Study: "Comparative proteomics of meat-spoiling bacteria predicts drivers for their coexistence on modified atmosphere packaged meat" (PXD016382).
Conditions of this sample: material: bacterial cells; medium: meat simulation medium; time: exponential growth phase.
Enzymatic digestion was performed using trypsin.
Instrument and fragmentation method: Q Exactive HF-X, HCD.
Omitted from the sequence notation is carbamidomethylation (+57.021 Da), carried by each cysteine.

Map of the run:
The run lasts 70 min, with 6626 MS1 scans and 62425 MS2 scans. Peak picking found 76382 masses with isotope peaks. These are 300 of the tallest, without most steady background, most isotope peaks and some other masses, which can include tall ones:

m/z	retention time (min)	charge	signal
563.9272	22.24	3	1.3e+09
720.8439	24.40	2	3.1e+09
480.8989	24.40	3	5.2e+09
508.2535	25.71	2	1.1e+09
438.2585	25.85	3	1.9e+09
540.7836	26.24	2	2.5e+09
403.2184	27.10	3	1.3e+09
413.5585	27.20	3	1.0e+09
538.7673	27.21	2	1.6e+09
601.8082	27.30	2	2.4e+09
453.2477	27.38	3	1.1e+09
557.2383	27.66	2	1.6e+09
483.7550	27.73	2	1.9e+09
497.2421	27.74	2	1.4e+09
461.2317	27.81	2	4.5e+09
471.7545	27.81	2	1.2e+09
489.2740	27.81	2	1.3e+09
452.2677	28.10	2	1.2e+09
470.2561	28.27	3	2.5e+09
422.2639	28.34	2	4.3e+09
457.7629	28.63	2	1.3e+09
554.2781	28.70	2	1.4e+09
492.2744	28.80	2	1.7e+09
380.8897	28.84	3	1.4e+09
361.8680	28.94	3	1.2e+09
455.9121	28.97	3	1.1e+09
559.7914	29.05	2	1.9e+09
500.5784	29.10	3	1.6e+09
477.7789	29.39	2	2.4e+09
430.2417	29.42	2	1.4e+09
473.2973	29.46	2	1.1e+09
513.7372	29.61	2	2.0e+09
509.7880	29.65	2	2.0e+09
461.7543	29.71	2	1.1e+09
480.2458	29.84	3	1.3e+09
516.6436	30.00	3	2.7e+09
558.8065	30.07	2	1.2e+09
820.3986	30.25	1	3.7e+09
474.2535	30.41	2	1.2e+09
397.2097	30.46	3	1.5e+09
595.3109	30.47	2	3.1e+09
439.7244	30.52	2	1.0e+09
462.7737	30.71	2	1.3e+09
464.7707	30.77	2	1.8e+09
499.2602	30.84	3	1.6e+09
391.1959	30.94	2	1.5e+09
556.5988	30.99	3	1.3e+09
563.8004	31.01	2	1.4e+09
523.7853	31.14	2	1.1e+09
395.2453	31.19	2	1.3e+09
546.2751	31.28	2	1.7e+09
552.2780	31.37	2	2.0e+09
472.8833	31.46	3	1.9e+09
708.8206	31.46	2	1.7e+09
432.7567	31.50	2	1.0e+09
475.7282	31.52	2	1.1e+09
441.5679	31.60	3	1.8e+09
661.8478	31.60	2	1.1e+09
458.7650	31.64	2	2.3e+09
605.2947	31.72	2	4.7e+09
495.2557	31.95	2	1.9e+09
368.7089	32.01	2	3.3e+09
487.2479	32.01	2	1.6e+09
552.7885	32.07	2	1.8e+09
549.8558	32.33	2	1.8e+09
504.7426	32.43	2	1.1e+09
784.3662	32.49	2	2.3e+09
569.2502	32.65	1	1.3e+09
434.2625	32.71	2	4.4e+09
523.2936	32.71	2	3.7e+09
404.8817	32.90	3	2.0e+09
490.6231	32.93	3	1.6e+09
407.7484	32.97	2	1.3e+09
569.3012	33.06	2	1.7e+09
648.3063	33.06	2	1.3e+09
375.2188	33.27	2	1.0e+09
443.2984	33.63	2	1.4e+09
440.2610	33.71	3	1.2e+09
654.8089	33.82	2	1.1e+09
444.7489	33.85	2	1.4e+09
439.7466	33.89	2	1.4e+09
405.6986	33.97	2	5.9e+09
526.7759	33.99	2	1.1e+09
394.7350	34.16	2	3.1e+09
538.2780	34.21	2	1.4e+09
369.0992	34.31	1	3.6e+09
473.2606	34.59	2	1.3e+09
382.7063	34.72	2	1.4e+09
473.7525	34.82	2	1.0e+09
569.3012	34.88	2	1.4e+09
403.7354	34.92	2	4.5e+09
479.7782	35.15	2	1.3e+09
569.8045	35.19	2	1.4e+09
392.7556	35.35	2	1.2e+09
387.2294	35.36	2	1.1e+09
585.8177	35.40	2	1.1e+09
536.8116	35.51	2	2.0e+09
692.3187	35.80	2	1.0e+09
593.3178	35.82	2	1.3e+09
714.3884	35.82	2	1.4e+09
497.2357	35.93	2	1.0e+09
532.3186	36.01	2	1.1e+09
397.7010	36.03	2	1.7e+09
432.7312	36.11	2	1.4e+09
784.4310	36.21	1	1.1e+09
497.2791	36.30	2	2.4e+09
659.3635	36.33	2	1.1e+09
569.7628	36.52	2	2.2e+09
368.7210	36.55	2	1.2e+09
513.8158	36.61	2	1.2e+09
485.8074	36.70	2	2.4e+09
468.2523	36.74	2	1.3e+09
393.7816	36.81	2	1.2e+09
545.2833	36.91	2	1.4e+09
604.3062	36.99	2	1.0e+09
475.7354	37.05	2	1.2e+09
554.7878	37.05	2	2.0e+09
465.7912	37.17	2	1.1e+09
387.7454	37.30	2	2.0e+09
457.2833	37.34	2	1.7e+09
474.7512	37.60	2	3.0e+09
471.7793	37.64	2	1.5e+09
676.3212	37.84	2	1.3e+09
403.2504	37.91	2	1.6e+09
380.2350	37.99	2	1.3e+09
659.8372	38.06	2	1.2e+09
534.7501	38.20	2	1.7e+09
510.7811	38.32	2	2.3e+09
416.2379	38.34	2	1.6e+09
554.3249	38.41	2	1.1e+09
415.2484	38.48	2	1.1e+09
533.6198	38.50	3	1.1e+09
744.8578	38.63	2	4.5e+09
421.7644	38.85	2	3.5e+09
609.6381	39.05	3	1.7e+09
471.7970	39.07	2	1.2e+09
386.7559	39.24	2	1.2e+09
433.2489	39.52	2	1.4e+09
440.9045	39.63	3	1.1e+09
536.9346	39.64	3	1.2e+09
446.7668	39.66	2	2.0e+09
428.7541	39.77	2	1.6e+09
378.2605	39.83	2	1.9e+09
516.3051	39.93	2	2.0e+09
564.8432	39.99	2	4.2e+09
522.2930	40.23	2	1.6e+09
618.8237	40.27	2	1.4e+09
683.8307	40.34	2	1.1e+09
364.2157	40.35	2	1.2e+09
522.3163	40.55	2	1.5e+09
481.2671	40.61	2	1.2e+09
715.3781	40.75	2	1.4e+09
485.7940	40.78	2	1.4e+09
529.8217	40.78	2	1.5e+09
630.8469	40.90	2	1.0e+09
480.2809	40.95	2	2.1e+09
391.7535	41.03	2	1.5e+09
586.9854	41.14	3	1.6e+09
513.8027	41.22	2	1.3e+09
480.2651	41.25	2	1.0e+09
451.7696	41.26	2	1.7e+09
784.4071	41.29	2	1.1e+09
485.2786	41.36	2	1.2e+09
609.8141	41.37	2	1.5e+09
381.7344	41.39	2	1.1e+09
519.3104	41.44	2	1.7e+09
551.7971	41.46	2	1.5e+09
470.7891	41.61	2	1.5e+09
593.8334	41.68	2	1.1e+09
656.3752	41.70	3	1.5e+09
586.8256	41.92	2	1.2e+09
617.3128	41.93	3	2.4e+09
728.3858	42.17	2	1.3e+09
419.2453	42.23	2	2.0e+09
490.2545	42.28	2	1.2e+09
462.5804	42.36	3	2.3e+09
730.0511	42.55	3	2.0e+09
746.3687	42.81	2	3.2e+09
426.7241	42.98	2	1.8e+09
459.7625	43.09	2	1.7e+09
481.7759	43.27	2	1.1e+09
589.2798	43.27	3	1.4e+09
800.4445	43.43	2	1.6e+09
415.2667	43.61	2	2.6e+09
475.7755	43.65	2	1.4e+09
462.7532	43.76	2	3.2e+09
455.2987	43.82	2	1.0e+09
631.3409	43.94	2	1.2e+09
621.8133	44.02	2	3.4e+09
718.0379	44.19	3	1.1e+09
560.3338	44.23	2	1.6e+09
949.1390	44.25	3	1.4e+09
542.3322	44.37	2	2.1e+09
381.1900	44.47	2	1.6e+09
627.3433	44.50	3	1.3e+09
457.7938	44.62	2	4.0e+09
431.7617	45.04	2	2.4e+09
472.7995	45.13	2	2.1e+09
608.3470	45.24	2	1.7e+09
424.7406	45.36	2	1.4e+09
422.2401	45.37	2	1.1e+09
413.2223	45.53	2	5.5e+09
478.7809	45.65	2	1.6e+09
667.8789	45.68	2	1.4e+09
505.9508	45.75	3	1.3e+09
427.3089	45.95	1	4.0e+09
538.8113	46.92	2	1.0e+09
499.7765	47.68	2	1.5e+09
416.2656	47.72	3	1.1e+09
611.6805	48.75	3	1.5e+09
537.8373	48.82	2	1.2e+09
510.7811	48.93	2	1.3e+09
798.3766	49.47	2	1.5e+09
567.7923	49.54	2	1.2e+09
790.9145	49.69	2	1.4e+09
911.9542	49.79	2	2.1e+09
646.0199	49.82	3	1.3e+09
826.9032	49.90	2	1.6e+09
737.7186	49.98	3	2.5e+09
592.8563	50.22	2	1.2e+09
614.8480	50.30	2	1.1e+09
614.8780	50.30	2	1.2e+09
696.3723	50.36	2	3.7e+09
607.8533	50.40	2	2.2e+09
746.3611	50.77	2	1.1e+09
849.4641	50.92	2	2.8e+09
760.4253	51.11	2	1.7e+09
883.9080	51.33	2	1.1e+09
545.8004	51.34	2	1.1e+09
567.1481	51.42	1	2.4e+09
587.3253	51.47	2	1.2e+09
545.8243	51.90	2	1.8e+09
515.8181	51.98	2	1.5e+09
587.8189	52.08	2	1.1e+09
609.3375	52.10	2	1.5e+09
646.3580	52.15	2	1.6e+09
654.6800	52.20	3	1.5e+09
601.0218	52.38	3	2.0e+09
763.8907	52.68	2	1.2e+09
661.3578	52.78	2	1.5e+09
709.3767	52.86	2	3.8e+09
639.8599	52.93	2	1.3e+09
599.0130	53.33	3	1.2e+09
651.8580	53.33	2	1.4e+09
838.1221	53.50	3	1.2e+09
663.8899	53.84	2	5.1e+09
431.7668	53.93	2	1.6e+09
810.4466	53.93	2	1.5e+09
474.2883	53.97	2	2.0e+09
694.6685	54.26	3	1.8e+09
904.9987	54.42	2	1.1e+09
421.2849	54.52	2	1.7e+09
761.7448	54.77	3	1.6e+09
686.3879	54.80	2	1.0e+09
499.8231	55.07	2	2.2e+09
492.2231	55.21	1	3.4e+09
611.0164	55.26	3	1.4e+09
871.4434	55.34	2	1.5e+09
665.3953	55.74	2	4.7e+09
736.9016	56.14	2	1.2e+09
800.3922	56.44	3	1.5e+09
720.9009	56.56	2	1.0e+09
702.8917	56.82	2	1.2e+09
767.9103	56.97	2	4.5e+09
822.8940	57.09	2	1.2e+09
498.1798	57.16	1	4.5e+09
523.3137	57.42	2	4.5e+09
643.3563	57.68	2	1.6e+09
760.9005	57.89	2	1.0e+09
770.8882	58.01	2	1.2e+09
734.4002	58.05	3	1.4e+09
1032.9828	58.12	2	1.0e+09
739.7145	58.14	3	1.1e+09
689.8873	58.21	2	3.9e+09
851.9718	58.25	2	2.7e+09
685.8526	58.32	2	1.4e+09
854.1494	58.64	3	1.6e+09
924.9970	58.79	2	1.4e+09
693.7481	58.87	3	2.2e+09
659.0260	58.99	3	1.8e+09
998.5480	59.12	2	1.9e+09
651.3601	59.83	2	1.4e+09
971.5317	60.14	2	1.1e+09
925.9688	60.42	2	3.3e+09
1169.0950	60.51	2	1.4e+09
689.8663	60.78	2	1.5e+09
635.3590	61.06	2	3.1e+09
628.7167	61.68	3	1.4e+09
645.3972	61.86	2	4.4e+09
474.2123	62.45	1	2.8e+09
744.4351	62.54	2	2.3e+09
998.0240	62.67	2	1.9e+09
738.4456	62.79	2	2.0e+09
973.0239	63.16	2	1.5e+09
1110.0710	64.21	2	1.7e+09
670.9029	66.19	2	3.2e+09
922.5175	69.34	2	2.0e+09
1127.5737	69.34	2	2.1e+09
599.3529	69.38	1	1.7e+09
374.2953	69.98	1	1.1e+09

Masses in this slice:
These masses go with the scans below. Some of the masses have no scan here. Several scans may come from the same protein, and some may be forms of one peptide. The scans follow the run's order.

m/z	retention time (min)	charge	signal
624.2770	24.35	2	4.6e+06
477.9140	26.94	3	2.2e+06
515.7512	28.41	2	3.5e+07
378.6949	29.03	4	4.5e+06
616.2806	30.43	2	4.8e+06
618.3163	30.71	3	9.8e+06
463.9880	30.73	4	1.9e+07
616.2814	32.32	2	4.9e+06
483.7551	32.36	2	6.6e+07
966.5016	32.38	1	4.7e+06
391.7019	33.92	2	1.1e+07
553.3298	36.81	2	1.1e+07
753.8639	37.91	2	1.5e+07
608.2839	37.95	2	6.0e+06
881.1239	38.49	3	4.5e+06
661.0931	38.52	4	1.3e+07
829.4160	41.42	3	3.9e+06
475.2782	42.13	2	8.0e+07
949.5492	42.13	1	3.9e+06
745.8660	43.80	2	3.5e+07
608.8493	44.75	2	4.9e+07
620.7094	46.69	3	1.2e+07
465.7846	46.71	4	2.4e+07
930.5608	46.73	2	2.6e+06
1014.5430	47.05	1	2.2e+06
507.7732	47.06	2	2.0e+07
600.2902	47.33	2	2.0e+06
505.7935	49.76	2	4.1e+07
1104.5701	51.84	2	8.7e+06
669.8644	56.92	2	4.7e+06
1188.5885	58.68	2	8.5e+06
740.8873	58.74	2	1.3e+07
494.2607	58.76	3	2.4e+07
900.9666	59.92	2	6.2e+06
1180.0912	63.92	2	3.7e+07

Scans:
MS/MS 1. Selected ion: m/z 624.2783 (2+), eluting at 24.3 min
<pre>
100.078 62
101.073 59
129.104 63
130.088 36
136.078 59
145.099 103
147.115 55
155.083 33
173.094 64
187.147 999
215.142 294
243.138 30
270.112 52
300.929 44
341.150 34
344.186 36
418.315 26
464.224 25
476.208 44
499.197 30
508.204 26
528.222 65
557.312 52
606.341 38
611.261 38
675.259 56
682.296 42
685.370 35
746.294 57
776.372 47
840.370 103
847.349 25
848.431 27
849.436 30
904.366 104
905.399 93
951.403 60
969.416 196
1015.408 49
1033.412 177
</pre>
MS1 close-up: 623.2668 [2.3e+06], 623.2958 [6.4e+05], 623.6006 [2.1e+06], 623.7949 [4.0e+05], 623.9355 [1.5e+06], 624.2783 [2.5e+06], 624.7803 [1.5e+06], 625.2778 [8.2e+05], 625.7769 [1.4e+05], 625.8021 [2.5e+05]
Peptide call: TIEGTAM[+15.9949]SM[+31.9898]MK, toss-up, 45%; TIEGTAM[+15.9949]SMM[+31.9898]K, toss-up, 45%
The site of the modification is ambiguous.
From: Phosphate acyltransferase (plsX, A0AAW9K0L1)
What each peak is for the leading candidate: y1 at 147.12, y4 at 528.22, y5 at 675.26, y6 at 746.29, y7 at 847.35, y8 at 904.37, y9 at 1033.41, b2 at 215.14, b3 at 344.19, y1-H2O at 129.10, y1-NH3 at 130.09, y5-CH4SO at 611.26, y6-CH4SO at 682.30, y8-CH4SO at 840.37, y9-CH4SO at 969.42, y9-H2O at 1015.41, y9-H2O++ at 508.20, a2 at 187.15, int TA-CO at 145.10, int TA-H2O at 155.08, int TA at 173.09, int IE at 243.14

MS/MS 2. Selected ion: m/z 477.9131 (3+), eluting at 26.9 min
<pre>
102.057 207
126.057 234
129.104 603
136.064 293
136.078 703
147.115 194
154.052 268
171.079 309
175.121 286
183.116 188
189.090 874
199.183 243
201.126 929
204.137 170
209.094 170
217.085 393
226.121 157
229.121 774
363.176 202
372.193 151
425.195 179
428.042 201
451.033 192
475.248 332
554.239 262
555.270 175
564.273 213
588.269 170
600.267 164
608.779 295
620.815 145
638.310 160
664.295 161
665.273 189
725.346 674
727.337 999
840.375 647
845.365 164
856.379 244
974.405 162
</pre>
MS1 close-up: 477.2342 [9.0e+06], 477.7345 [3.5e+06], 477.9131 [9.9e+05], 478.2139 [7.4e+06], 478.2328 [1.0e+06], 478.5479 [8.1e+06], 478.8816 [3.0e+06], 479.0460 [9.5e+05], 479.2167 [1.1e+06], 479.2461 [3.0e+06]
Peptide call: not identified

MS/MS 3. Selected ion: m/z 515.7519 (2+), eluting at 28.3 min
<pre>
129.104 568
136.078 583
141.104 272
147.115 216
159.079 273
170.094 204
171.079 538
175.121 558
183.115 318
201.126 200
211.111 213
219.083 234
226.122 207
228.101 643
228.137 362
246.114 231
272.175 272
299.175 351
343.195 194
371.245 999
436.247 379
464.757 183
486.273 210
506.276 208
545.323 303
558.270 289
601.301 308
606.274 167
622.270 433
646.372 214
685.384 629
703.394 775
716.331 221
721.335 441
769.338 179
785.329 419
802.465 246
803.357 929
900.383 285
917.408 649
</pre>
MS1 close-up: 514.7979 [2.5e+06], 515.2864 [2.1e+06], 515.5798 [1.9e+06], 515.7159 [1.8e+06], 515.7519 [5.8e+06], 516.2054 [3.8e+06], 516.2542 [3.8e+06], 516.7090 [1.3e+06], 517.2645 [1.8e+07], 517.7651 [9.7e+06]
Peptide call: INSDDDPVR, near certain, 99%
From: Phosphate acyltransferase (plsX, A0AAW9K0L1)
What each peak is: y1 at 175.12, y3 at 371.25, y4 at 486.27, y5 at 601.30, y6 at 716.33, y7 at 803.36, y8 at 917.41, b2 at 228.14, y8-NH3 at 900.38, b2-NH3 at 211.11

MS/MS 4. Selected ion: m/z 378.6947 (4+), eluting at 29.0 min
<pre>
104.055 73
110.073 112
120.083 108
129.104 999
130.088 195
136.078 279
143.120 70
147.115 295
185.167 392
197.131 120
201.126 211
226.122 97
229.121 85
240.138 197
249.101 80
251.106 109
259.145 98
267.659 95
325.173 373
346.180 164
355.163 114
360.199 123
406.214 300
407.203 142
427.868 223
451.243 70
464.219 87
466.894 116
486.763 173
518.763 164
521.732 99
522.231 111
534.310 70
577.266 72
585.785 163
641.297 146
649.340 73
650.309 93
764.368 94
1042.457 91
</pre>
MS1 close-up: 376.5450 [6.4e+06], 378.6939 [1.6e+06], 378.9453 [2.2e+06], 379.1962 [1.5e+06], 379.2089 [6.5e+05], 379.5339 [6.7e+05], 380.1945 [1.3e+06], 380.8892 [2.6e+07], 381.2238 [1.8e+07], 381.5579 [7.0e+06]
Peptide call: none found

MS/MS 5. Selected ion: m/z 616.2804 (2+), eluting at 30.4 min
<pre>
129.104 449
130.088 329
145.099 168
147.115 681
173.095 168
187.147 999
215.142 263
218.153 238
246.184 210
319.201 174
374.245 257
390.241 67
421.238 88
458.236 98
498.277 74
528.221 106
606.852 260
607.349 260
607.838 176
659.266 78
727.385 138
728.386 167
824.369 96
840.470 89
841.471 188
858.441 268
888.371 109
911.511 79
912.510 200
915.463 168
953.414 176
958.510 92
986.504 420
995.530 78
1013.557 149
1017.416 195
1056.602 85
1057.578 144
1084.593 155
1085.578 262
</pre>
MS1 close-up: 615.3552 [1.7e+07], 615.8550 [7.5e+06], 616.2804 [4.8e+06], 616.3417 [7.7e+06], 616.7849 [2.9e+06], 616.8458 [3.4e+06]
Peptide call: TIEGTAMSM[+15.9949]M[+15.9949]K, likely, 80%; TIEGTAM[+15.9949]SMM[+15.9949]K, long shot, 10%; TIEGTAM[+15.9949]SM[+15.9949]MK, long shot, 10%
The site of the modification is ambiguous.
From: Phosphate acyltransferase (plsX, A0AAW9K0L1)
What each peak is for the leading candidate: y1 at 147.12, y4 at 528.22, y5 at 659.27, y8 at 888.37, y9 at 1017.42, b2 at 215.14, y1-H2O at 129.10, y1-NH3 at 130.09, y8-CH4SO at 824.37, y9-CH4SO at 953.41, a2 at 187.15

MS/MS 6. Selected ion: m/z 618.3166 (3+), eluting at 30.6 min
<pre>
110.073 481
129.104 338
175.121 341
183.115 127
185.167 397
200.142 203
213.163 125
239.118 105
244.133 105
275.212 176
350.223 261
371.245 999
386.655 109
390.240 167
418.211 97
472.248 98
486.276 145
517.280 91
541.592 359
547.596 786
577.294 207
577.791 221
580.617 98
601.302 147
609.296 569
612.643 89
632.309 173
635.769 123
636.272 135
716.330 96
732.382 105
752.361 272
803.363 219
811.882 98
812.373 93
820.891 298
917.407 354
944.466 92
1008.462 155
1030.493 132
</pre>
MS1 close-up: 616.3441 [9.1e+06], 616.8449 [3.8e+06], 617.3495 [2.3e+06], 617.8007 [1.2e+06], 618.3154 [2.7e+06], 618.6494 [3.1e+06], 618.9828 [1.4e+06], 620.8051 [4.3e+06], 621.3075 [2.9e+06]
Relative to scan 3, this peptide measures about 822.44 Da heavier. The peaks in common include that scan's y1, y3, y4, y5, y6, y7 and y8.
Peptide call: IVHTDEKINSDDDPVR, near certain, 99%
From: Phosphate acyltransferase (plsX, A0AAW9K0L1)
What each peak is: y1 at 175.12, y3 at 371.25, y4 at 486.28, y5 at 601.30, y6 at 716.33, y7 at 803.36, y8 at 917.41, y9 at 1030.49, y13++ at 752.36, y14++ at 820.89, y14+++ at 547.60, y15+++ at 580.62, b2 at 213.16, b3 at 350.22, y14-H2O++ at 811.88, y14-NH3++ at 812.37, b9-NH3++ at 517.28, a2 at 185.17, prec-NH3+++ at 612.64, int HT at 239.12, imm(H) at 110.07

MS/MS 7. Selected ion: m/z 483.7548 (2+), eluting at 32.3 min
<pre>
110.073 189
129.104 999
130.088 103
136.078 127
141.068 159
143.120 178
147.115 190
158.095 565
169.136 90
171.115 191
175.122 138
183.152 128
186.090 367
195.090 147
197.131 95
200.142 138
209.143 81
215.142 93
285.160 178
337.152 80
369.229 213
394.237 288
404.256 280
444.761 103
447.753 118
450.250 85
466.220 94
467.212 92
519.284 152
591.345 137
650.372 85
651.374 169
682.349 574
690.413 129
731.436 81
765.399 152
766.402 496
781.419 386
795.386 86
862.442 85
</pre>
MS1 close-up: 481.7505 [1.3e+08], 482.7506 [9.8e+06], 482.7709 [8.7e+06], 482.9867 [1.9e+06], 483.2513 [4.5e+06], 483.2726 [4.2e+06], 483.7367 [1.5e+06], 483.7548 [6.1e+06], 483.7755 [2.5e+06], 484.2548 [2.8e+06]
Peptide call: NAVYDSGIK, near certain, 99%
From: Phosphate acyltransferase (plsX, A0AAW9K0L1)
What each peak is: y1 at 147.12, y4 at 404.26, y5 at 519.28, y6 at 682.35, y7 at 781.42, b2 at 186.09, b3 at 285.16, y1-H2O at 129.10, y1-NH3 at 130.09, a2 at 158.10, imm(Y) at 136.08

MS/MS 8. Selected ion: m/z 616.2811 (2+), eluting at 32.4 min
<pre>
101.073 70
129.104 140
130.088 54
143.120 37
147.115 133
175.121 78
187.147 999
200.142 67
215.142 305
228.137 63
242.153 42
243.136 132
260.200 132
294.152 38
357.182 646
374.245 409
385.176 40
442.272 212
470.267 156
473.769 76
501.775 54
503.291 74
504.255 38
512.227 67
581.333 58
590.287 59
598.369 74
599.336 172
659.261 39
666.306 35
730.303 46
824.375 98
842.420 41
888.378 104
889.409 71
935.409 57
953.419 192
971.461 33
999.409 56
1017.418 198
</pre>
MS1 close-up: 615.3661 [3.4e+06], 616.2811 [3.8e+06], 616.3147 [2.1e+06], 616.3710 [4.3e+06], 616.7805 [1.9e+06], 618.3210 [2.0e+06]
Peptide call: TIEGTAM[+15.9949]SMM[+15.9949]K, very likely, 90%; TIEGTAM[+15.9949]SM[+15.9949]MK, long shot, 5%
The site of the modification is ambiguous.
From: Phosphate acyltransferase (plsX, A0AAW9K0L1)
What each peak is for the leading candidate: y1 at 147.12, y2 at 294.15, y4 at 512.23, y5 at 659.26, y6 at 730.30, y8 at 888.38, y9 at 1017.42, b2 at 215.14, y1-H2O at 129.10, y1-NH3 at 130.09, y6-CH4SO at 666.31, y8-CH4SO at 824.38, y9-CH4SO at 953.42, y9-H2O at 999.41, a2 at 187.15

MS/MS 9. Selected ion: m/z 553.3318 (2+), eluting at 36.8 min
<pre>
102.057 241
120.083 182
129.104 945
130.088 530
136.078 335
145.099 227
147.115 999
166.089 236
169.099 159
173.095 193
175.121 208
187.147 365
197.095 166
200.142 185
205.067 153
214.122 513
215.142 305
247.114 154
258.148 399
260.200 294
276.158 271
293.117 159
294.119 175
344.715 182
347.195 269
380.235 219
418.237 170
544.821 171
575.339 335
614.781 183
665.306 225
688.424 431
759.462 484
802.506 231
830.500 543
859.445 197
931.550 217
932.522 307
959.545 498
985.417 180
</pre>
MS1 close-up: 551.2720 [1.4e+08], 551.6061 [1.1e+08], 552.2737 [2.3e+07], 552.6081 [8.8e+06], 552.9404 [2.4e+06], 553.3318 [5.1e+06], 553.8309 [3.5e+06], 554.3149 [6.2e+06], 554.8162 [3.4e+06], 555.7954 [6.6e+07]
Peptide call: RAYALLAAEK, near certain, 99%
From: Phosphate acyltransferase (plsX, A0AAW9K0L1)
What each peak is: y1 at 147.12, y2 at 276.16, y3 at 347.20, y4 at 418.24, b5 at 575.34, b6 at 688.42, b6++ at 344.72, b7 at 759.46, b7++ at 380.24, b8 at 830.50, b9 at 959.55, y1-H2O at 129.10, y1-NH3 at 130.09, y2-H2O at 258.15, y9-NH3 at 932.52, a8 at 802.51, a9 at 931.55, prec-NH3++ at 544.82, imm(E) at 102.06, imm(Y) at 136.08

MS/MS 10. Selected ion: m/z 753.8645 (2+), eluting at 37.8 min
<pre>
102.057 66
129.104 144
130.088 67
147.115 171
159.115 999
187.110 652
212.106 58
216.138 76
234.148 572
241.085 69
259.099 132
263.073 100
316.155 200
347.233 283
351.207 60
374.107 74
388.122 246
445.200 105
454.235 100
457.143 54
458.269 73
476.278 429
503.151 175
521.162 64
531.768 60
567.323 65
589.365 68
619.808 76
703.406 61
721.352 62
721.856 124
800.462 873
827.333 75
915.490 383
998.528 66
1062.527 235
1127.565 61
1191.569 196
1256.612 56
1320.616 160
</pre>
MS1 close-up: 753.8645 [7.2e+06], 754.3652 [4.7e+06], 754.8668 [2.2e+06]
Peptide call: SVEEM[+15.9949]DPNIEISK, near certain, 99%
From: Sugar-phosphatase (yidA, A0AAW9JZ61)
What each peak is: y1 at 147.12, y2 at 234.15, y3 at 347.23, y4 at 476.28, y5 at 589.37, y6 at 703.41, y7 at 800.46, y8 at 915.49, y9 at 1062.53, y9++ at 531.77, y10 at 1191.57, y11 at 1320.62, b2 at 187.11, b3 at 316.16, b4 at 445.20, y1-H2O at 129.10, y1-NH3 at 130.09, y2-H2O at 216.14, y4-H2O at 458.27, y9-CH4SO at 998.53, y11-CH4SO at 1256.61, a2 at 159.12, int PN at 212.11, int M[+15.9949]D at 263.07, int PNIE at 454.24, int EEM[+15.9949]D at 521.16, int PNIEI at 567.32, imm(E) at 102.06

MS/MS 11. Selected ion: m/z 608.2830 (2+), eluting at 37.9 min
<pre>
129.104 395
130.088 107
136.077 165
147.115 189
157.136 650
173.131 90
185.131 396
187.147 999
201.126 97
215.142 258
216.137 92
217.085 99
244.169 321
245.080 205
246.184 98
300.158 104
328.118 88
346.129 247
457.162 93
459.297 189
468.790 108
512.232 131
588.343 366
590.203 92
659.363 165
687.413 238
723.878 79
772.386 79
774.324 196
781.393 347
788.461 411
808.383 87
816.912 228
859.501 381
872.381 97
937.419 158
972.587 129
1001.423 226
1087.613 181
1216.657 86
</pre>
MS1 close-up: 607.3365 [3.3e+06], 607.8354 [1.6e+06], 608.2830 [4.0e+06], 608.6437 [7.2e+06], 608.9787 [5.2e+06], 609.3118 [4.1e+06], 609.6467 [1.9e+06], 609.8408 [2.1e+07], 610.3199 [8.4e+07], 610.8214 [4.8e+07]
Peptide call: TIEGTAM[+15.9949]SMMK, toss-up, 45%; TIEGTAMSM[+15.9949]MK, long shot, 25%; TIEGTAMSMM[+15.9949]K, long shot, 25%
The site of the modification is ambiguous.
From: Phosphate acyltransferase (plsX, A0AAW9K0L1)
What each peak is for the leading candidate: y1 at 147.12, y8 at 872.38, y9 at 1001.42, b2 at 215.14, y1-NH3 at 130.09, a2 at 187.15, int IEG at 300.16

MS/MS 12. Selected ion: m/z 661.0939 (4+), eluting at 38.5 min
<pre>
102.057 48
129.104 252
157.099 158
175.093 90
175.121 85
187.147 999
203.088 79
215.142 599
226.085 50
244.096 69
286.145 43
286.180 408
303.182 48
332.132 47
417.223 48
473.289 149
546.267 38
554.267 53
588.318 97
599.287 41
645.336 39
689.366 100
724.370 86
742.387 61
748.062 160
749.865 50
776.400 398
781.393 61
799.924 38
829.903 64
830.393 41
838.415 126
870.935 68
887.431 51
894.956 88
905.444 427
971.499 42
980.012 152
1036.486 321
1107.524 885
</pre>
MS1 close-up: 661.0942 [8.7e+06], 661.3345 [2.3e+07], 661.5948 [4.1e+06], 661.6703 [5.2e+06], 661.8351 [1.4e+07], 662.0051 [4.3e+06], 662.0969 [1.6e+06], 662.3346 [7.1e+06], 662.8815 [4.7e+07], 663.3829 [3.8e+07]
Peptide call: GVENPSVGLLNNGTEENKGNDVTKR, very likely, 90%
From: Phosphate acyltransferase (plsX, A0AAW9K0L1)
What each peak is: y1 at 175.12, y11++ at 645.34, y13++ at 724.37, y14++ at 781.39, y15++ at 838.42, y16++ at 894.96, y18++ at 980.01, y21+++ at 748.06, b2 at 157.10, b3 at 286.15, y15-NH3++ at 829.90, y18-NH3++ at 971.50, a2 at 129.10, imm(E) at 102.06
Likely interfering peptide: TIAMESTDGLQR (2+, m/z 661.33): b2 at 215.14, b3 at 286.18, y2 at 303.18, b4 at 417.22, y4 at 473.29, b5 at 546.27, y5 at 588.32, y6 at 689.37, y7 at 776.40, y8 at 905.44, y9 at 1036.49, y10 at 1107.52

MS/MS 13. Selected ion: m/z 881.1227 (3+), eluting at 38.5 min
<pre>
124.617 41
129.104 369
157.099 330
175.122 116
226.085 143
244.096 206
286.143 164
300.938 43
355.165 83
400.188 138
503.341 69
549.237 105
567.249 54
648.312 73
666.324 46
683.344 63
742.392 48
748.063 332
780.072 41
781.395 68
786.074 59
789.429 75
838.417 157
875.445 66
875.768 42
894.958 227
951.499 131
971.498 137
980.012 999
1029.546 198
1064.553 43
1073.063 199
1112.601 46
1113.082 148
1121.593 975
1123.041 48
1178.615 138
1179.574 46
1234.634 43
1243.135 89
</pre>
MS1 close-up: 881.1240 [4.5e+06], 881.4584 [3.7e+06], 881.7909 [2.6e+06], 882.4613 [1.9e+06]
Same neutral mass as scan 12, at another charge and at about the same time. Shared peaks include scan 12's b2, b3, y1, y14++, y15++, y16++ and y18++.
Peptide call: GVENPSVGLLNNGTEENKGNDVTKR, near certain, 99%
From: Phosphate acyltransferase (plsX, A0AAW9K0L1)
What each peak is: y1 at 175.12, y4 at 503.34, y7 at 789.43, y14++ at 781.40, y15++ at 838.42, y16++ at 894.96, y17++ at 951.50, y18++ at 980.01, y19++ at 1029.55, y20++ at 1073.06, y21++ at 1121.59, y22++ at 1178.62, y22+++ at 786.07, y23++ at 1243.14, b2 at 157.10, b3 at 286.14, b4 at 400.19, b7 at 683.34, y18-NH3++ at 971.50, y20-NH3++ at 1064.55, y21-NH3++ at 1113.08, b6-NH3 at 567.25, b7-NH3 at 666.32, b13-NH3 at 1234.63, a2 at 129.10, prec-NH3+++ at 875.45, int EN-H2O at 226.09, int EN at 244.10

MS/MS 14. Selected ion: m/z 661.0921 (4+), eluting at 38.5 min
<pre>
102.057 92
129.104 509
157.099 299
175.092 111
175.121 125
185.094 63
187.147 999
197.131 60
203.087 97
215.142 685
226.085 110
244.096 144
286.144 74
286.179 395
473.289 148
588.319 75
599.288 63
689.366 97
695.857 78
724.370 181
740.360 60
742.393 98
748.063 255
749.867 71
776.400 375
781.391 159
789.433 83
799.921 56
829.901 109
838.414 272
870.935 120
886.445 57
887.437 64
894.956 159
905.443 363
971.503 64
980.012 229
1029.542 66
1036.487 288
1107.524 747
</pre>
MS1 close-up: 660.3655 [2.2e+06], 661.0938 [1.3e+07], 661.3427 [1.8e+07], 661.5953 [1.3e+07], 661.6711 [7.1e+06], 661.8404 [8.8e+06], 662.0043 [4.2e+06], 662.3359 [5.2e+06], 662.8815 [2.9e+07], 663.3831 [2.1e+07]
The same neutral mass as scan 13, in a different charge state and at about the same time. Shared peaks include scan 13's b3, y1, y7, y14++, y15++, y16++, y18++ and y19++.
Peptide call: GVENPSVGLLNNGTEENKGNDVTKR, near certain, 99%
From: Phosphate acyltransferase (plsX, A0AAW9K0L1)
What each peak is: y1 at 175.12, y7 at 789.43, y12++ at 695.86, y13++ at 724.37, y14++ at 781.39, y15++ at 838.41, y16++ at 894.96, y18++ at 980.01, y19++ at 1029.54, y21+++ at 748.06, b2 at 157.10, b3 at 286.14, b8 at 740.36, y15-NH3++ at 829.90, y16-NH3++ at 886.45, y18-NH3++ at 971.50, a2 at 129.10, imm(E) at 102.06
Likely interfering peptide: TIAMESTDGLQR (2+, m/z 661.33): b2 at 215.14, b3 at 286.18, y4 at 473.29, y5 at 588.32, y6 at 689.37, y7 at 776.40, y8 at 905.44, y9 at 1036.49, y10 at 1107.52

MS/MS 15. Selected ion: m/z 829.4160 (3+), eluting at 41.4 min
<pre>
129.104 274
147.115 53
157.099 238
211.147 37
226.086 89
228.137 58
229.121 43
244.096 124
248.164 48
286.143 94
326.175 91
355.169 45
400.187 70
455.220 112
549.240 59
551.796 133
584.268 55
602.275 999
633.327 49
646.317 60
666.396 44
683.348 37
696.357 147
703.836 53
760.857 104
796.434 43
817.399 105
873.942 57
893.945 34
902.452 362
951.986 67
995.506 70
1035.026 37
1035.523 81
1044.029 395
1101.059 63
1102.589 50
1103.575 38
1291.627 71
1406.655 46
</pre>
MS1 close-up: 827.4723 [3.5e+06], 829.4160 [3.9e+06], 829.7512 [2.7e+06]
Relative to scan 14, this peptide measures about 155.11 Da lighter. Shared peaks include scan 14's b2 and b3. Moved by the same mass, divided by the ion's charge: scan 14's y14++ to 703.84 (y13++ here), y15++ to 760.86 (y14++ here), y16++ to 817.40 (y15++ here), y18++ to 902.45 (y17++ here), y19++ to 951.99 (y18++ here).
Peptide call: GVENPSVGLLNN[+0.9840]GTEENKGNDVTK, near certain, 99%
From: Phosphate acyltransferase (plsX, A0AAW9K0L1)
What each peak is: y1 at 147.12, y2 at 248.16, y6 at 633.33, y12 at 1291.63, y12++ at 646.32, y13 at 1406.66, y13++ at 703.84, y14++ at 760.86, y15++ at 817.40, y16++ at 873.94, y17++ at 902.45, y18++ at 951.99, y19++ at 995.51, y20++ at 1044.03, y21++ at 1101.06, b2 at 157.10, b3 at 286.14, b4 at 400.19, b6 at 584.27, b7 at 683.35, y17-NH3++ at 893.95, y20-H2O++ at 1035.03, y20-NH3++ at 1035.52, a2 at 129.10, int EN-H2O at 226.09, int LN at 228.14, int VE at 229.12, int EN at 244.10

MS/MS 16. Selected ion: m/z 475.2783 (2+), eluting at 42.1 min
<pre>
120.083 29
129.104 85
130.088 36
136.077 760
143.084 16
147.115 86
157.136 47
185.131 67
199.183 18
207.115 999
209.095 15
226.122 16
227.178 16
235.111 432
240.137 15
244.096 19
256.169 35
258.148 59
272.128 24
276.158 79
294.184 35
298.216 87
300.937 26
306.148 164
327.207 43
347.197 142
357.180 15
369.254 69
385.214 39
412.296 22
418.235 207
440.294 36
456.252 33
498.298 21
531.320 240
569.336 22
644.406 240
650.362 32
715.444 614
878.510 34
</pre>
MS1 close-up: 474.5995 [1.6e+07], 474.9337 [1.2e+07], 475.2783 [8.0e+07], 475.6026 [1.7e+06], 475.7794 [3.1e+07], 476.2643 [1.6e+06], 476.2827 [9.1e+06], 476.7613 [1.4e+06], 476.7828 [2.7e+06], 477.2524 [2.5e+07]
Relative to scan 9, the neutral mass is about 156.11 Da lighter. Recurring here: that scan's y1, y2, y3 and y4.
Peptide call: AYALLAAEK, near certain, 99%
From: Phosphate acyltransferase (plsX, A0AAW9K0L1)
What each peak is: y1 at 147.12, y2 at 276.16, y3 at 347.20, y4 at 418.24, y5 at 531.32, y6 at 644.41, y7 at 715.44, y8 at 878.51, b2 at 235.11, b3 at 306.15, y1-H2O at 129.10, y1-NH3 at 130.09, y2-H2O at 258.15, a2 at 207.12, int AA at 143.08, int AL-CO at 157.14, int AL at 185.13, int LL-CO at 199.18, int LL at 227.18, int LAA at 256.17, int AAE at 272.13, int ALL at 298.22, int ALLA at 369.25, int LAAE at 385.21, imm(Y) at 136.08

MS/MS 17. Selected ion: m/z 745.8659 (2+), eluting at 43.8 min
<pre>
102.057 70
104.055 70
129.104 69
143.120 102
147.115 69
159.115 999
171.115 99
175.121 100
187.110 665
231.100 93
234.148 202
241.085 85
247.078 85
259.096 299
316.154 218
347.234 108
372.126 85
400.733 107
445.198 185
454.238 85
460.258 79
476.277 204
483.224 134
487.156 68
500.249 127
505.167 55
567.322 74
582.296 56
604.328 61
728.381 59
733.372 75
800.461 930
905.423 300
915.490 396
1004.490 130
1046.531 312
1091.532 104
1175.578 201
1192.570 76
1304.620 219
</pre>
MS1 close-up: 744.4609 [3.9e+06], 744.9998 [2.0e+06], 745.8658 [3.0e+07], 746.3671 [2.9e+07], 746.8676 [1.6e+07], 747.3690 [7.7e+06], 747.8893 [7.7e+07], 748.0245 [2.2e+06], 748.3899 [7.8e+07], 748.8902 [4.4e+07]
Relative to scan 10, this peptide measures about 16.00 Da lighter. Shared peaks include that scan's b3, b4, y1, y2, y3, y4, y7 and y8. Moved by the same mass: that scan's y9 to 1046.53, y10 to 1175.58, y11 to 1304.62.
Peptide call: SVEEMDPNIEISK, near certain, 99%
From: Sugar-phosphatase (yidA, A0AAW9JZ61)
What each peak is: y1 at 147.12, y2 at 234.15, y3 at 347.23, y4 at 476.28, y7 at 800.46, y7++ at 400.73, y8 at 915.49, y9 at 1046.53, y10 at 1175.58, y11 at 1304.62, b2 at 187.11, b3 at 316.15, b4 at 445.20, y1-H2O at 129.10, a2 at 159.12, int EE-CO at 231.10, int EE-H2O at 241.09, int MD at 247.08, int EE at 259.10, int PNIE at 454.24, int EEMD at 505.17, int PNIEI at 567.32, imm(E) at 102.06, imm(M) at 104.06
Likely interfering peptide: GLETSVGDEGGFAPR (2+, m/z 746.37): b2 at 171.12, y1 at 175.12, y6 at 604.33, y7 at 733.37, y9 at 905.42, y10 at 1004.49, y11 at 1091.53, y12 at 1192.57

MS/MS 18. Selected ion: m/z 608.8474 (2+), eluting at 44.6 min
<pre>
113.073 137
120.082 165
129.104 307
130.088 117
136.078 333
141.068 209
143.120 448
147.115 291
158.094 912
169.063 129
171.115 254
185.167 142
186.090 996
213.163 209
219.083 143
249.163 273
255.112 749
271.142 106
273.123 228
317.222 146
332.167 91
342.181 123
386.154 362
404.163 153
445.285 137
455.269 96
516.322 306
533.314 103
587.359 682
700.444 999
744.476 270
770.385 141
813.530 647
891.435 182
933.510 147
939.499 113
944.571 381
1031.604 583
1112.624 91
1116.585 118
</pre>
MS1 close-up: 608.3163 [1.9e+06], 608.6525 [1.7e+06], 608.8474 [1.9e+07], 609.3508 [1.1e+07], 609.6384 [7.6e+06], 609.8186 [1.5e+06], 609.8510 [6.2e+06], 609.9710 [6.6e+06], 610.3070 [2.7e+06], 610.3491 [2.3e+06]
Peptide call: NASMILAAQAVK, near certain, 99%
From: Phosphate acyltransferase (plsX, A0AAW9K0L1)
What each peak is: y1 at 147.12, y3 at 317.22, y4 at 445.29, y5 at 516.32, y6 at 587.36, y7 at 700.44, y8 at 813.53, y9 at 944.57, y10 at 1031.60, b2 at 186.09, b3 at 273.12, b4 at 404.16, y1-H2O at 129.10, y1-NH3 at 130.09, b2-NH3 at 169.06, b3-H2O at 255.11, b4-H2O at 386.15, a2 at 158.09, int AV-CO at 143.12, int AV at 171.12, int SM at 219.08, int AAQ at 271.14, int SMI at 332.17, int AAQA at 342.18

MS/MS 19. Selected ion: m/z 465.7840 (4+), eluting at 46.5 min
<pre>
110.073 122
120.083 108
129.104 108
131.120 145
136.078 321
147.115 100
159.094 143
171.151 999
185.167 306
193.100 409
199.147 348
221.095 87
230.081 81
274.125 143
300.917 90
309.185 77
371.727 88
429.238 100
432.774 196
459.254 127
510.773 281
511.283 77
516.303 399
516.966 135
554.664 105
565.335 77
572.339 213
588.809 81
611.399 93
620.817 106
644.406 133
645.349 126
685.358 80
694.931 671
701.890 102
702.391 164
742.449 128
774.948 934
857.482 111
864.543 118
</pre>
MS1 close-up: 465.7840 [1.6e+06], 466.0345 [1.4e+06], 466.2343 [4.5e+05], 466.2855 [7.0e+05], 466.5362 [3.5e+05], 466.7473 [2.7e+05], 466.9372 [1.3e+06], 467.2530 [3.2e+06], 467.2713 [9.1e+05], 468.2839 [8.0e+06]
Peptide call: VVICTGRPLPGVTHLLK, very likely, 90%
From: Sugar-phosphatase (yidA, A0AAW9JZ61)
What each peak is: y1 at 147.12, y5 at 611.40, y8 at 864.54, y8++ at 432.77, y12++ at 644.41, y13++ at 694.93, y14++ at 774.95, y14+++ at 516.97, y15+++ at 554.66, b2 at 199.15, y1-H2O at 129.10, a2 at 171.15, int IC at 274.13, imm(H) at 110.07

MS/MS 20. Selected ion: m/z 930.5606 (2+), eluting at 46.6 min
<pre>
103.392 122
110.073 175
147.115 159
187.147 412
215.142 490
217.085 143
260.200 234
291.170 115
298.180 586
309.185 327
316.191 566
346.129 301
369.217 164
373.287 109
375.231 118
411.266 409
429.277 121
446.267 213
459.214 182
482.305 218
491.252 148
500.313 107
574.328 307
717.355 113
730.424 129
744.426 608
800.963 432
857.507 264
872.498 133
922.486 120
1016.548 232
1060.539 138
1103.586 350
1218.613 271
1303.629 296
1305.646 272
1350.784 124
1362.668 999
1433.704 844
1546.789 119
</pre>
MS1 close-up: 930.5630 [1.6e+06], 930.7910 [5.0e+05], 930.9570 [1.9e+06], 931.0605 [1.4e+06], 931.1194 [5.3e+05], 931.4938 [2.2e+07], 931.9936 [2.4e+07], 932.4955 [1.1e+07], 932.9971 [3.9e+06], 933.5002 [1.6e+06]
Peptide call: VVICTGRPLPGVTHLLK, toss-up, 60%
From: Sugar-phosphatase (yidA, A0AAW9JZ61), if the peptide is right
What each peak is: y1 at 147.12, y2 at 260.20, y3 at 373.29, b13 at 1350.78, b14++ at 744.43, b15++ at 800.96, b16++ at 857.51, imm(H) at 110.07
Likely interfering peptide: TLTIAGSDSSGGAGIQADLK (2+, m/z 931.50): b2 at 215.14, b3 at 316.19, y3 at 375.23, b4 at 429.28, y4 at 446.27, b5 at 500.31, y5 at 574.33, y9 at 872.50, y11 at 1016.55, y12 at 1103.59, y13 at 1218.61, y14 at 1305.65, y15 at 1362.67, y16 at 1433.70, y17 at 1546.79

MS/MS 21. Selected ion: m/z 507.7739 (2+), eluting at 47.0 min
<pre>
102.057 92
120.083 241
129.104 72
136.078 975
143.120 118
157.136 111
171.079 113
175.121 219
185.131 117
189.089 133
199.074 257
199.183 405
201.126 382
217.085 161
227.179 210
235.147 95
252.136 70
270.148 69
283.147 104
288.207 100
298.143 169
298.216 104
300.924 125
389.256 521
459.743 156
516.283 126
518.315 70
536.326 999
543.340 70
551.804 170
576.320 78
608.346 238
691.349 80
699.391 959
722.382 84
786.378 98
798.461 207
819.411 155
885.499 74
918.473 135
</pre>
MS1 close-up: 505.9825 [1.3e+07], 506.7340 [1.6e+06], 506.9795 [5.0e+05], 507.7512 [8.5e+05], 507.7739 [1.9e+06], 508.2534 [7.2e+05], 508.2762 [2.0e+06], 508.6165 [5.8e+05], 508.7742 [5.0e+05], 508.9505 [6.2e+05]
Peptide call: ESVYFTIR, near certain, 99%
From: Phosphate acyltransferase (plsX, A0AAW9K0L1)
What each peak is: y1 at 175.12, y2 at 288.21, y3 at 389.26, y4 at 536.33, y5 at 699.39, y6 at 798.46, y7 at 885.50, b2 at 217.09, y4-H2O at 518.32, b2-H2O at 199.07, b3-H2O at 298.14, a1 at 102.06, a2 at 189.09, imm(F) at 120.08, imm(Y) at 136.08

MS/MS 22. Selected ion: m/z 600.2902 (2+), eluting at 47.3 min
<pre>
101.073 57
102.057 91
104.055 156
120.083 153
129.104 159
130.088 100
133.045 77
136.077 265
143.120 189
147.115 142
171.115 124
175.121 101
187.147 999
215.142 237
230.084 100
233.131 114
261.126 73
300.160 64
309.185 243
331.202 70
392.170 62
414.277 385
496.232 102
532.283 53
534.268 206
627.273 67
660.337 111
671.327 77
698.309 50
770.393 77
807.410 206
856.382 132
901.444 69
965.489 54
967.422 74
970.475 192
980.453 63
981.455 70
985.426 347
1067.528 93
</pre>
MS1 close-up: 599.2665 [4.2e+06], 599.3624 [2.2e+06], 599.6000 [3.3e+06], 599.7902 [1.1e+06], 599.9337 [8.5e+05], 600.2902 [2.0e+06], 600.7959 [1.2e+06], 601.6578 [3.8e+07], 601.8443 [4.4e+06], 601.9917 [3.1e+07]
Compared with scan 8, this peptide measures about 31.98 Da lighter. Shared peaks include that scan's b2 and y1. Moved by the same mass: that scan's y5 to 627.27, y6 to 698.31, y8 to 856.38, y9 to 985.43.
Peptide call: TIEGTAMSMMK, very likely, 90%
From: Phosphate acyltransferase (plsX, A0AAW9K0L1)
What each peak is: y1 at 147.12, y4 at 496.23, y5 at 627.27, y6 at 698.31, y8 at 856.38, y9 at 985.43, b2 at 215.14, y1-H2O at 129.10, y1-NH3 at 130.09, y2-NH3 at 261.13, y3-NH3 at 392.17, y9-H2O at 967.42, a2 at 187.15, int IEG at 300.16, imm(E) at 102.06, imm(M) at 104.06
Likely interfering peptide: MPYFQEIDR (2+, m/z 599.79): y1 at 175.12, y5 at 660.34, y6 at 807.41, y7 at 970.48, y8 at 1067.53

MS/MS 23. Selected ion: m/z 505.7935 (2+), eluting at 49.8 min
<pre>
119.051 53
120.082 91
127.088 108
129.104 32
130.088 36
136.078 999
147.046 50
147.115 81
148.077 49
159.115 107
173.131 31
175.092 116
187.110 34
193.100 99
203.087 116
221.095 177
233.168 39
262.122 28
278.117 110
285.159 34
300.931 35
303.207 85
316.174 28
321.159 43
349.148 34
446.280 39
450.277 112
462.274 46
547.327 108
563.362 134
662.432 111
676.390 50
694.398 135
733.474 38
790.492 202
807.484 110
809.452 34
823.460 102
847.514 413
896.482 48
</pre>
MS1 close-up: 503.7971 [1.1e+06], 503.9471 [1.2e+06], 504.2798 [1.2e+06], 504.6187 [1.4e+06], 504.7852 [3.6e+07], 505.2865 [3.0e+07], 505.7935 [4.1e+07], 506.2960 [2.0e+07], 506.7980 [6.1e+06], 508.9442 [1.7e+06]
Peptide call: YGGAVLFGVK, near certain, 99%
From: Phosphate acyltransferase (plsX, A0AAW9K0L1)
What each peak is: y1 at 147.12, y3 at 303.21, y4 at 450.28, y5 at 563.36, y6 at 662.43, y7 at 733.47, y8 at 790.49, y9 at 847.51, b2 at 221.10, b3 at 278.12, y1-H2O at 129.10, y1-NH3 at 130.09, a2 at 193.10, int GGAV at 285.16, imm(F) at 120.08, imm(Y) at 136.08

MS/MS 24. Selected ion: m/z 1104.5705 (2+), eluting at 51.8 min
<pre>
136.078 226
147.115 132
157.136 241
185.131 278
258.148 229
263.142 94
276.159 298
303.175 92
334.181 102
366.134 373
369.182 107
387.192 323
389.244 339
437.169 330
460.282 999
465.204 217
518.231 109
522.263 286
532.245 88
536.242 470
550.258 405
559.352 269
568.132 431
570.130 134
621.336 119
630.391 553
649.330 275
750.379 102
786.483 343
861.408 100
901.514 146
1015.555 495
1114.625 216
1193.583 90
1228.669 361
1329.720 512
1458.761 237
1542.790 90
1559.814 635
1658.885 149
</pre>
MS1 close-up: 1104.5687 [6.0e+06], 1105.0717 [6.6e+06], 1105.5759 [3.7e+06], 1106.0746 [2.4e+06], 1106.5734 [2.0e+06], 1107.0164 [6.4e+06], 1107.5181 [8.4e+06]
Peptide call: AISDYVTETNVNDGVAVAIEK, near certain, 99%
From: Sugar-phosphatase (yidA, A0AAW9JZ61)
What each peak is: y1 at 147.12, y2 at 276.16, y3 at 389.24, y4 at 460.28, y5 at 559.35, y6 at 630.39, y8 at 786.48, y9 at 901.51, y10 at 1015.56, y11 at 1114.63, y12 at 1228.67, y13 at 1329.72, y14 at 1458.76, y15 at 1559.81, y16 at 1658.89, b2 at 185.13, b4 at 387.19, b5 at 550.26, b6 at 649.33, b7 at 750.38, b11 at 1193.58, y2-H2O at 258.15, y15-NH3 at 1542.79, b4-H2O at 369.18, b5-H2O at 532.25, b8-H2O at 861.41, a2 at 157.14, a5 at 522.26, a6 at 621.34, int YV at 263.14, int SDY at 366.13, int SDYV at 465.20, imm(Y) at 136.08

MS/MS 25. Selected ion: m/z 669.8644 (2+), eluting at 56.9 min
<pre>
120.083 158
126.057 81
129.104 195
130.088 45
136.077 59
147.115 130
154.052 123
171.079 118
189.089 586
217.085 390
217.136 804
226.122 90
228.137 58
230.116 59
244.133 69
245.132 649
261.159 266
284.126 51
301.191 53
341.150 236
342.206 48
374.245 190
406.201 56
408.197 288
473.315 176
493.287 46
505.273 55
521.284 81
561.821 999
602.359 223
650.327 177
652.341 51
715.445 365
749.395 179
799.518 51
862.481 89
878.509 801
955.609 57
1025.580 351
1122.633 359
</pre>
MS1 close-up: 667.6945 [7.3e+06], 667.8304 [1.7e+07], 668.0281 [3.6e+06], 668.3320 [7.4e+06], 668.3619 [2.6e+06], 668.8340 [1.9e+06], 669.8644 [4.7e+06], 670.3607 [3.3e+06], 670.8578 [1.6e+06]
Peptide call: SEPFYLEVLNK, very likely, 90%
From: Sugar-phosphatase (yidA, A0AAW9JZ61)
What each peak is: y1 at 147.12, y2 at 261.16, y3 at 374.25, y4 at 473.32, y5 at 602.36, y6 at 715.45, y7 at 878.51, y8 at 1025.58, y9 at 1122.63, y9++ at 561.82, b2 at 217.09, y1-H2O at 129.10, y1-NH3 at 130.09, y2-NH3 at 244.13, a2 at 189.09, int PF-CO at 217.14, int LN at 228.14, int PF at 245.13, int LEV at 342.21, int YLE at 406.20, int PFY at 408.20, int YLEV at 505.27, int PFYL at 521.28, int PFYLE at 650.33, int PFYLEV at 749.40, imm(F) at 120.08, imm(Y) at 136.08

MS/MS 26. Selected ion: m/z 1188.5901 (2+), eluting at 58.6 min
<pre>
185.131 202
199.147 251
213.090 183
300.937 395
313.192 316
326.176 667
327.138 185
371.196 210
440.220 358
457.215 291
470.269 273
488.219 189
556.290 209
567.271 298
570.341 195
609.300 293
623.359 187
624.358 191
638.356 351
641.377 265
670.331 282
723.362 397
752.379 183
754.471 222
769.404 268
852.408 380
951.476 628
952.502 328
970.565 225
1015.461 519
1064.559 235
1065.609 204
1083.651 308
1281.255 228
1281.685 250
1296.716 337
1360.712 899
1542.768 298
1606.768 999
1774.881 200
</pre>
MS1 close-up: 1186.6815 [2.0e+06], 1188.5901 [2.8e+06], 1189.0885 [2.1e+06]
Peptide call: IAVDAMGGDNAPQAIVEGVMM[+15.9949]AAK picked at isotope +1, toss-up, 55%; IAVDAMGGDNAPQAIVEGVM[+15.9949]MAAK picked at isotope +1, long shot, 35%
The site of the modification is ambiguous.
From: Phosphate acyltransferase (plsX, A0AAW9K0L1)
What each peak is for the leading candidate: y5 at 567.27, y7 at 723.36, y8 at 852.41, y9 at 951.48, y10 at 1064.56, y13 at 1360.71, y18 at 1774.88, b2 at 185.13, b5 at 470.27, b11 at 1015.46, y13-CH4SO at 1296.72, int QAI at 313.19, int PQAIVE at 638.36

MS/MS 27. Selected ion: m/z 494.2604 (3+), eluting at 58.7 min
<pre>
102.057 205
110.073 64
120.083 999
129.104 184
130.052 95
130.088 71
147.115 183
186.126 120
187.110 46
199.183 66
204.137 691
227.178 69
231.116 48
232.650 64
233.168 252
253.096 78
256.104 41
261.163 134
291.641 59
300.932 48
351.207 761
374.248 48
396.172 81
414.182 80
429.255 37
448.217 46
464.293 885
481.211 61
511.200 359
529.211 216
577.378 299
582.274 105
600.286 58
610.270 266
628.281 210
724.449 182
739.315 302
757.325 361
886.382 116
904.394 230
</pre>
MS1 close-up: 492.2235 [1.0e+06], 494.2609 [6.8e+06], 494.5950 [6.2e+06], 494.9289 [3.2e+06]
Peptide call: EFHDVEFILFGK, near certain, 99%
From: Phosphate acyltransferase (plsX, A0AAW9K0L1)
What each peak is: y1 at 147.12, y2 at 204.14, y3 at 351.21, y4 at 464.29, y4++ at 232.65, y5 at 577.38, y6 at 724.45, b3 at 414.18, b4 at 529.21, b5 at 628.28, b6 at 757.33, b7 at 904.39, y1-H2O at 129.10, y1-NH3 at 130.09, y2-H2O at 186.13, y2-NH3 at 187.11, b3-H2O at 396.17, b4-H2O at 511.20, b4-H2O++ at 256.10, b5-H2O at 610.27, b6-H2O at 739.32, b7-H2O at 886.38, a1 at 102.06, a5 at 600.29, int IL-CO at 199.18, int IL at 227.18, int FI-CO at 233.17, int HD at 253.10, int FI at 261.16, int FIL at 374.25, int HDVE at 481.21, imm(H) at 110.07, imm(F) at 120.08

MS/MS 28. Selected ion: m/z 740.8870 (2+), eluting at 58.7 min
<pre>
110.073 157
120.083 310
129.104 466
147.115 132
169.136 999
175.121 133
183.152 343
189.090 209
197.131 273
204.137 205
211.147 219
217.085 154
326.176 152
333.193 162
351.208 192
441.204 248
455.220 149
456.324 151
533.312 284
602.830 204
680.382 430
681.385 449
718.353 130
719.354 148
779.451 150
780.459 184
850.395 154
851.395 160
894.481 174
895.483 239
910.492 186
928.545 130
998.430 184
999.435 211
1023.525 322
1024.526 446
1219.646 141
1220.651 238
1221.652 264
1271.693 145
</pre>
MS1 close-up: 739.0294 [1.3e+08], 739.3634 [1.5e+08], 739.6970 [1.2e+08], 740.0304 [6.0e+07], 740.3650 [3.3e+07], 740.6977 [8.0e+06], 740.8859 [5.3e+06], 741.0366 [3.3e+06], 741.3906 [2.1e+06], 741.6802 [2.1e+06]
Same neutral mass as scan 27, in a different charge state and at about the same time. The peaks in common include that scan's y1, y2 and y3.
Peptide call: EFHDVEFILFGK, very likely, 90%
From: Phosphate acyltransferase (plsX, A0AAW9K0L1)
What each peak is: y1 at 147.12, y2 at 204.14, y3 at 351.21, y10++ at 602.83, y3-H2O at 333.19, imm(H) at 110.07, imm(F) at 120.08

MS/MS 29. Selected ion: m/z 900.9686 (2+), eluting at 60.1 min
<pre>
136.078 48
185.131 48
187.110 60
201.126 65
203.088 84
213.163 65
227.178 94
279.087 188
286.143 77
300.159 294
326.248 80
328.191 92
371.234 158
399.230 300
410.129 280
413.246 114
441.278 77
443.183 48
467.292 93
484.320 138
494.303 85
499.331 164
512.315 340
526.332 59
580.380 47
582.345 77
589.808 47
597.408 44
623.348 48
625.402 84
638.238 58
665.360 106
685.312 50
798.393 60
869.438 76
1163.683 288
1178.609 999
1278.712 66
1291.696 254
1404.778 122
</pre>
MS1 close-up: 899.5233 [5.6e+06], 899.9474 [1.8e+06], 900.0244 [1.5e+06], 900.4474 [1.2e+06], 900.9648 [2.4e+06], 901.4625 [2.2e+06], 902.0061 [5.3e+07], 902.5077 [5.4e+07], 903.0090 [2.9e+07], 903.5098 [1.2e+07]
Peptide call: MM[+15.9949]MIDPPEILDPAIAK, toss-up, 55%; M[+15.9949]MMIDPPEILDPAIAK, long shot, 35%
The site of the modification is ambiguous.
From: Sugar-phosphatase (yidA, A0AAW9JZ61)
What each peak is for the leading candidate: y5 at 499.33, y11 at 1163.68, y11++ at 582.35, y12 at 1278.71, b2 at 279.09, b3 at 410.13, b5 at 638.24, y2-NH3 at 201.13, int PPEILD at 665.36

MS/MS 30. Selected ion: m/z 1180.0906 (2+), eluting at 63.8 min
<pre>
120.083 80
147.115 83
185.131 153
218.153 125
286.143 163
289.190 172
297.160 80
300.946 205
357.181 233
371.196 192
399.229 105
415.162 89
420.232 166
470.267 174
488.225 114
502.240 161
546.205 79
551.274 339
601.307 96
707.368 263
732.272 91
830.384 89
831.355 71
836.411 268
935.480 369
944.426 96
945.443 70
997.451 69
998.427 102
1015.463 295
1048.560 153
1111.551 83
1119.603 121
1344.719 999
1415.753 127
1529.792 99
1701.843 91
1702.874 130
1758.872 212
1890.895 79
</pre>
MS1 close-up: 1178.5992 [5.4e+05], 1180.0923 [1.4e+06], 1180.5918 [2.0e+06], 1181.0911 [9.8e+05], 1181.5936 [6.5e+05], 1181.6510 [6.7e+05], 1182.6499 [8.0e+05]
Peptide call: IAVDAMGGDNAPQAIVEGVMMAAK, near certain, 99%
From: Phosphate acyltransferase (plsX, A0AAW9K0L1)
What each peak is: y1 at 147.12, y2 at 218.15, y3 at 289.19, y4 at 420.23, y5 at 551.27, y7 at 707.37, y8 at 836.41, y9 at 935.48, y10 at 1048.56, y11 at 1119.60, y13 at 1344.72, y14 at 1415.75, y15 at 1529.79, y17 at 1701.84, y18 at 1758.87, b2 at 185.13, b4 at 399.23, b5 at 470.27, b6 at 601.31, b9 at 830.38, b10 at 944.43, b11 at 1015.46, b11-H2O at 997.45, b11-NH3 at 998.43, int AVD at 286.14, int APQ at 297.16, int AVDA at 357.18

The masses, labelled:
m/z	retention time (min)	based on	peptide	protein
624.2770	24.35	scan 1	TIEGTAM[+15.9949]SM[+31.9898]MK (site uncertain)	plsX
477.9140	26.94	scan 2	unlabelled	-
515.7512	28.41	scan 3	INSDDDPVR	plsX
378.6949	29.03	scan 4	unlabelled	-
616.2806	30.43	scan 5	TIEGTAMSM[+15.9949]M[+15.9949]K (site uncertain)	plsX
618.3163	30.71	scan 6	IVHTDEKINSDDDPVR	plsX
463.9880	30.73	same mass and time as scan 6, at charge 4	IVHTDEKINSDDDPVR	plsX
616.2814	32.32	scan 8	TIEGTAM[+15.9949]SMM[+15.9949]K (site uncertain)	plsX
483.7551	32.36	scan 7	NAVYDSGIK	plsX
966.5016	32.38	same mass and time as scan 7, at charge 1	NAVYDSGIK	plsX
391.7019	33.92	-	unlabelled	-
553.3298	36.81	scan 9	RAYALLAAEK	plsX
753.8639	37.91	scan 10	SVEEM[+15.9949]DPNIEISK	yidA
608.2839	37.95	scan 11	TIEGTAM[+15.9949]SMMK (site uncertain)	plsX
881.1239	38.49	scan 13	GVENPSVGLLNNGTEENKGNDVTKR	plsX
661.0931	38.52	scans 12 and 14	GVENPSVGLLNNGTEENKGNDVTKR	plsX
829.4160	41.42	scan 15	GVENPSVGLLNN[+0.9840]GTEENKGNDVTK	plsX
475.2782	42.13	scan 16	AYALLAAEK	plsX
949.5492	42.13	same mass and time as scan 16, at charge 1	AYALLAAEK	plsX
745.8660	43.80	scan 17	SVEEMDPNIEISK	yidA
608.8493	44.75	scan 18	NASMILAAQAVK	plsX
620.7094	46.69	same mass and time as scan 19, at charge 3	VVICTGRPLPGVTHLLK	yidA
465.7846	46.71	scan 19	VVICTGRPLPGVTHLLK	yidA
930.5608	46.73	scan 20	VVICTGRPLPGVTHLLK (uncertain)	yidA, if the peptide is right
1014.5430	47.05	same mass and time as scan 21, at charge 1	ESVYFTIR	plsX
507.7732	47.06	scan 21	ESVYFTIR	plsX
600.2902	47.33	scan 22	TIEGTAMSMMK	plsX
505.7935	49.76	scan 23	YGGAVLFGVK	plsX
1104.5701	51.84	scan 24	AISDYVTETNVNDGVAVAIEK	yidA
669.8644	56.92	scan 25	SEPFYLEVLNK	yidA
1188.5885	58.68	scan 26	IAVDAMGGDNAPQAIVEGVMM[+15.9949]AAK picked at isotope +1 (site uncertain)	plsX
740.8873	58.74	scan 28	EFHDVEFILFGK	plsX
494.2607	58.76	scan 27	EFHDVEFILFGK	plsX
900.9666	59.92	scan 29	MM[+15.9949]MIDPPEILDPAIAK (site uncertain)	yidA
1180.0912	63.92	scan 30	IAVDAMGGDNAPQAIVEGVMMAAK	plsX

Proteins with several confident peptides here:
- Scans 1, 3, 5, 6, 7, 8, 9, 11, 12, 13, 14, 15, 16, 18, 21, 22, 23, 26, 27, 28 and 30: 13 peptides of Phosphate acyltransferase (plsX, A0AAW9K0L1). These scans cover residues 3-38, 54-69, 76-87, 168-201, 235-245, 249-257, 281-290 and 303-310 of its 346 residues.
- Scans 10, 17, 19, 24, 25 and 29: 5 peptides of Sugar-phosphatase (yidA, A0AAW9JZ61). These scans cover residues 39-55, 141-169, 183-193 and 246-266 of its 269 residues. Scan 20 may belong here too.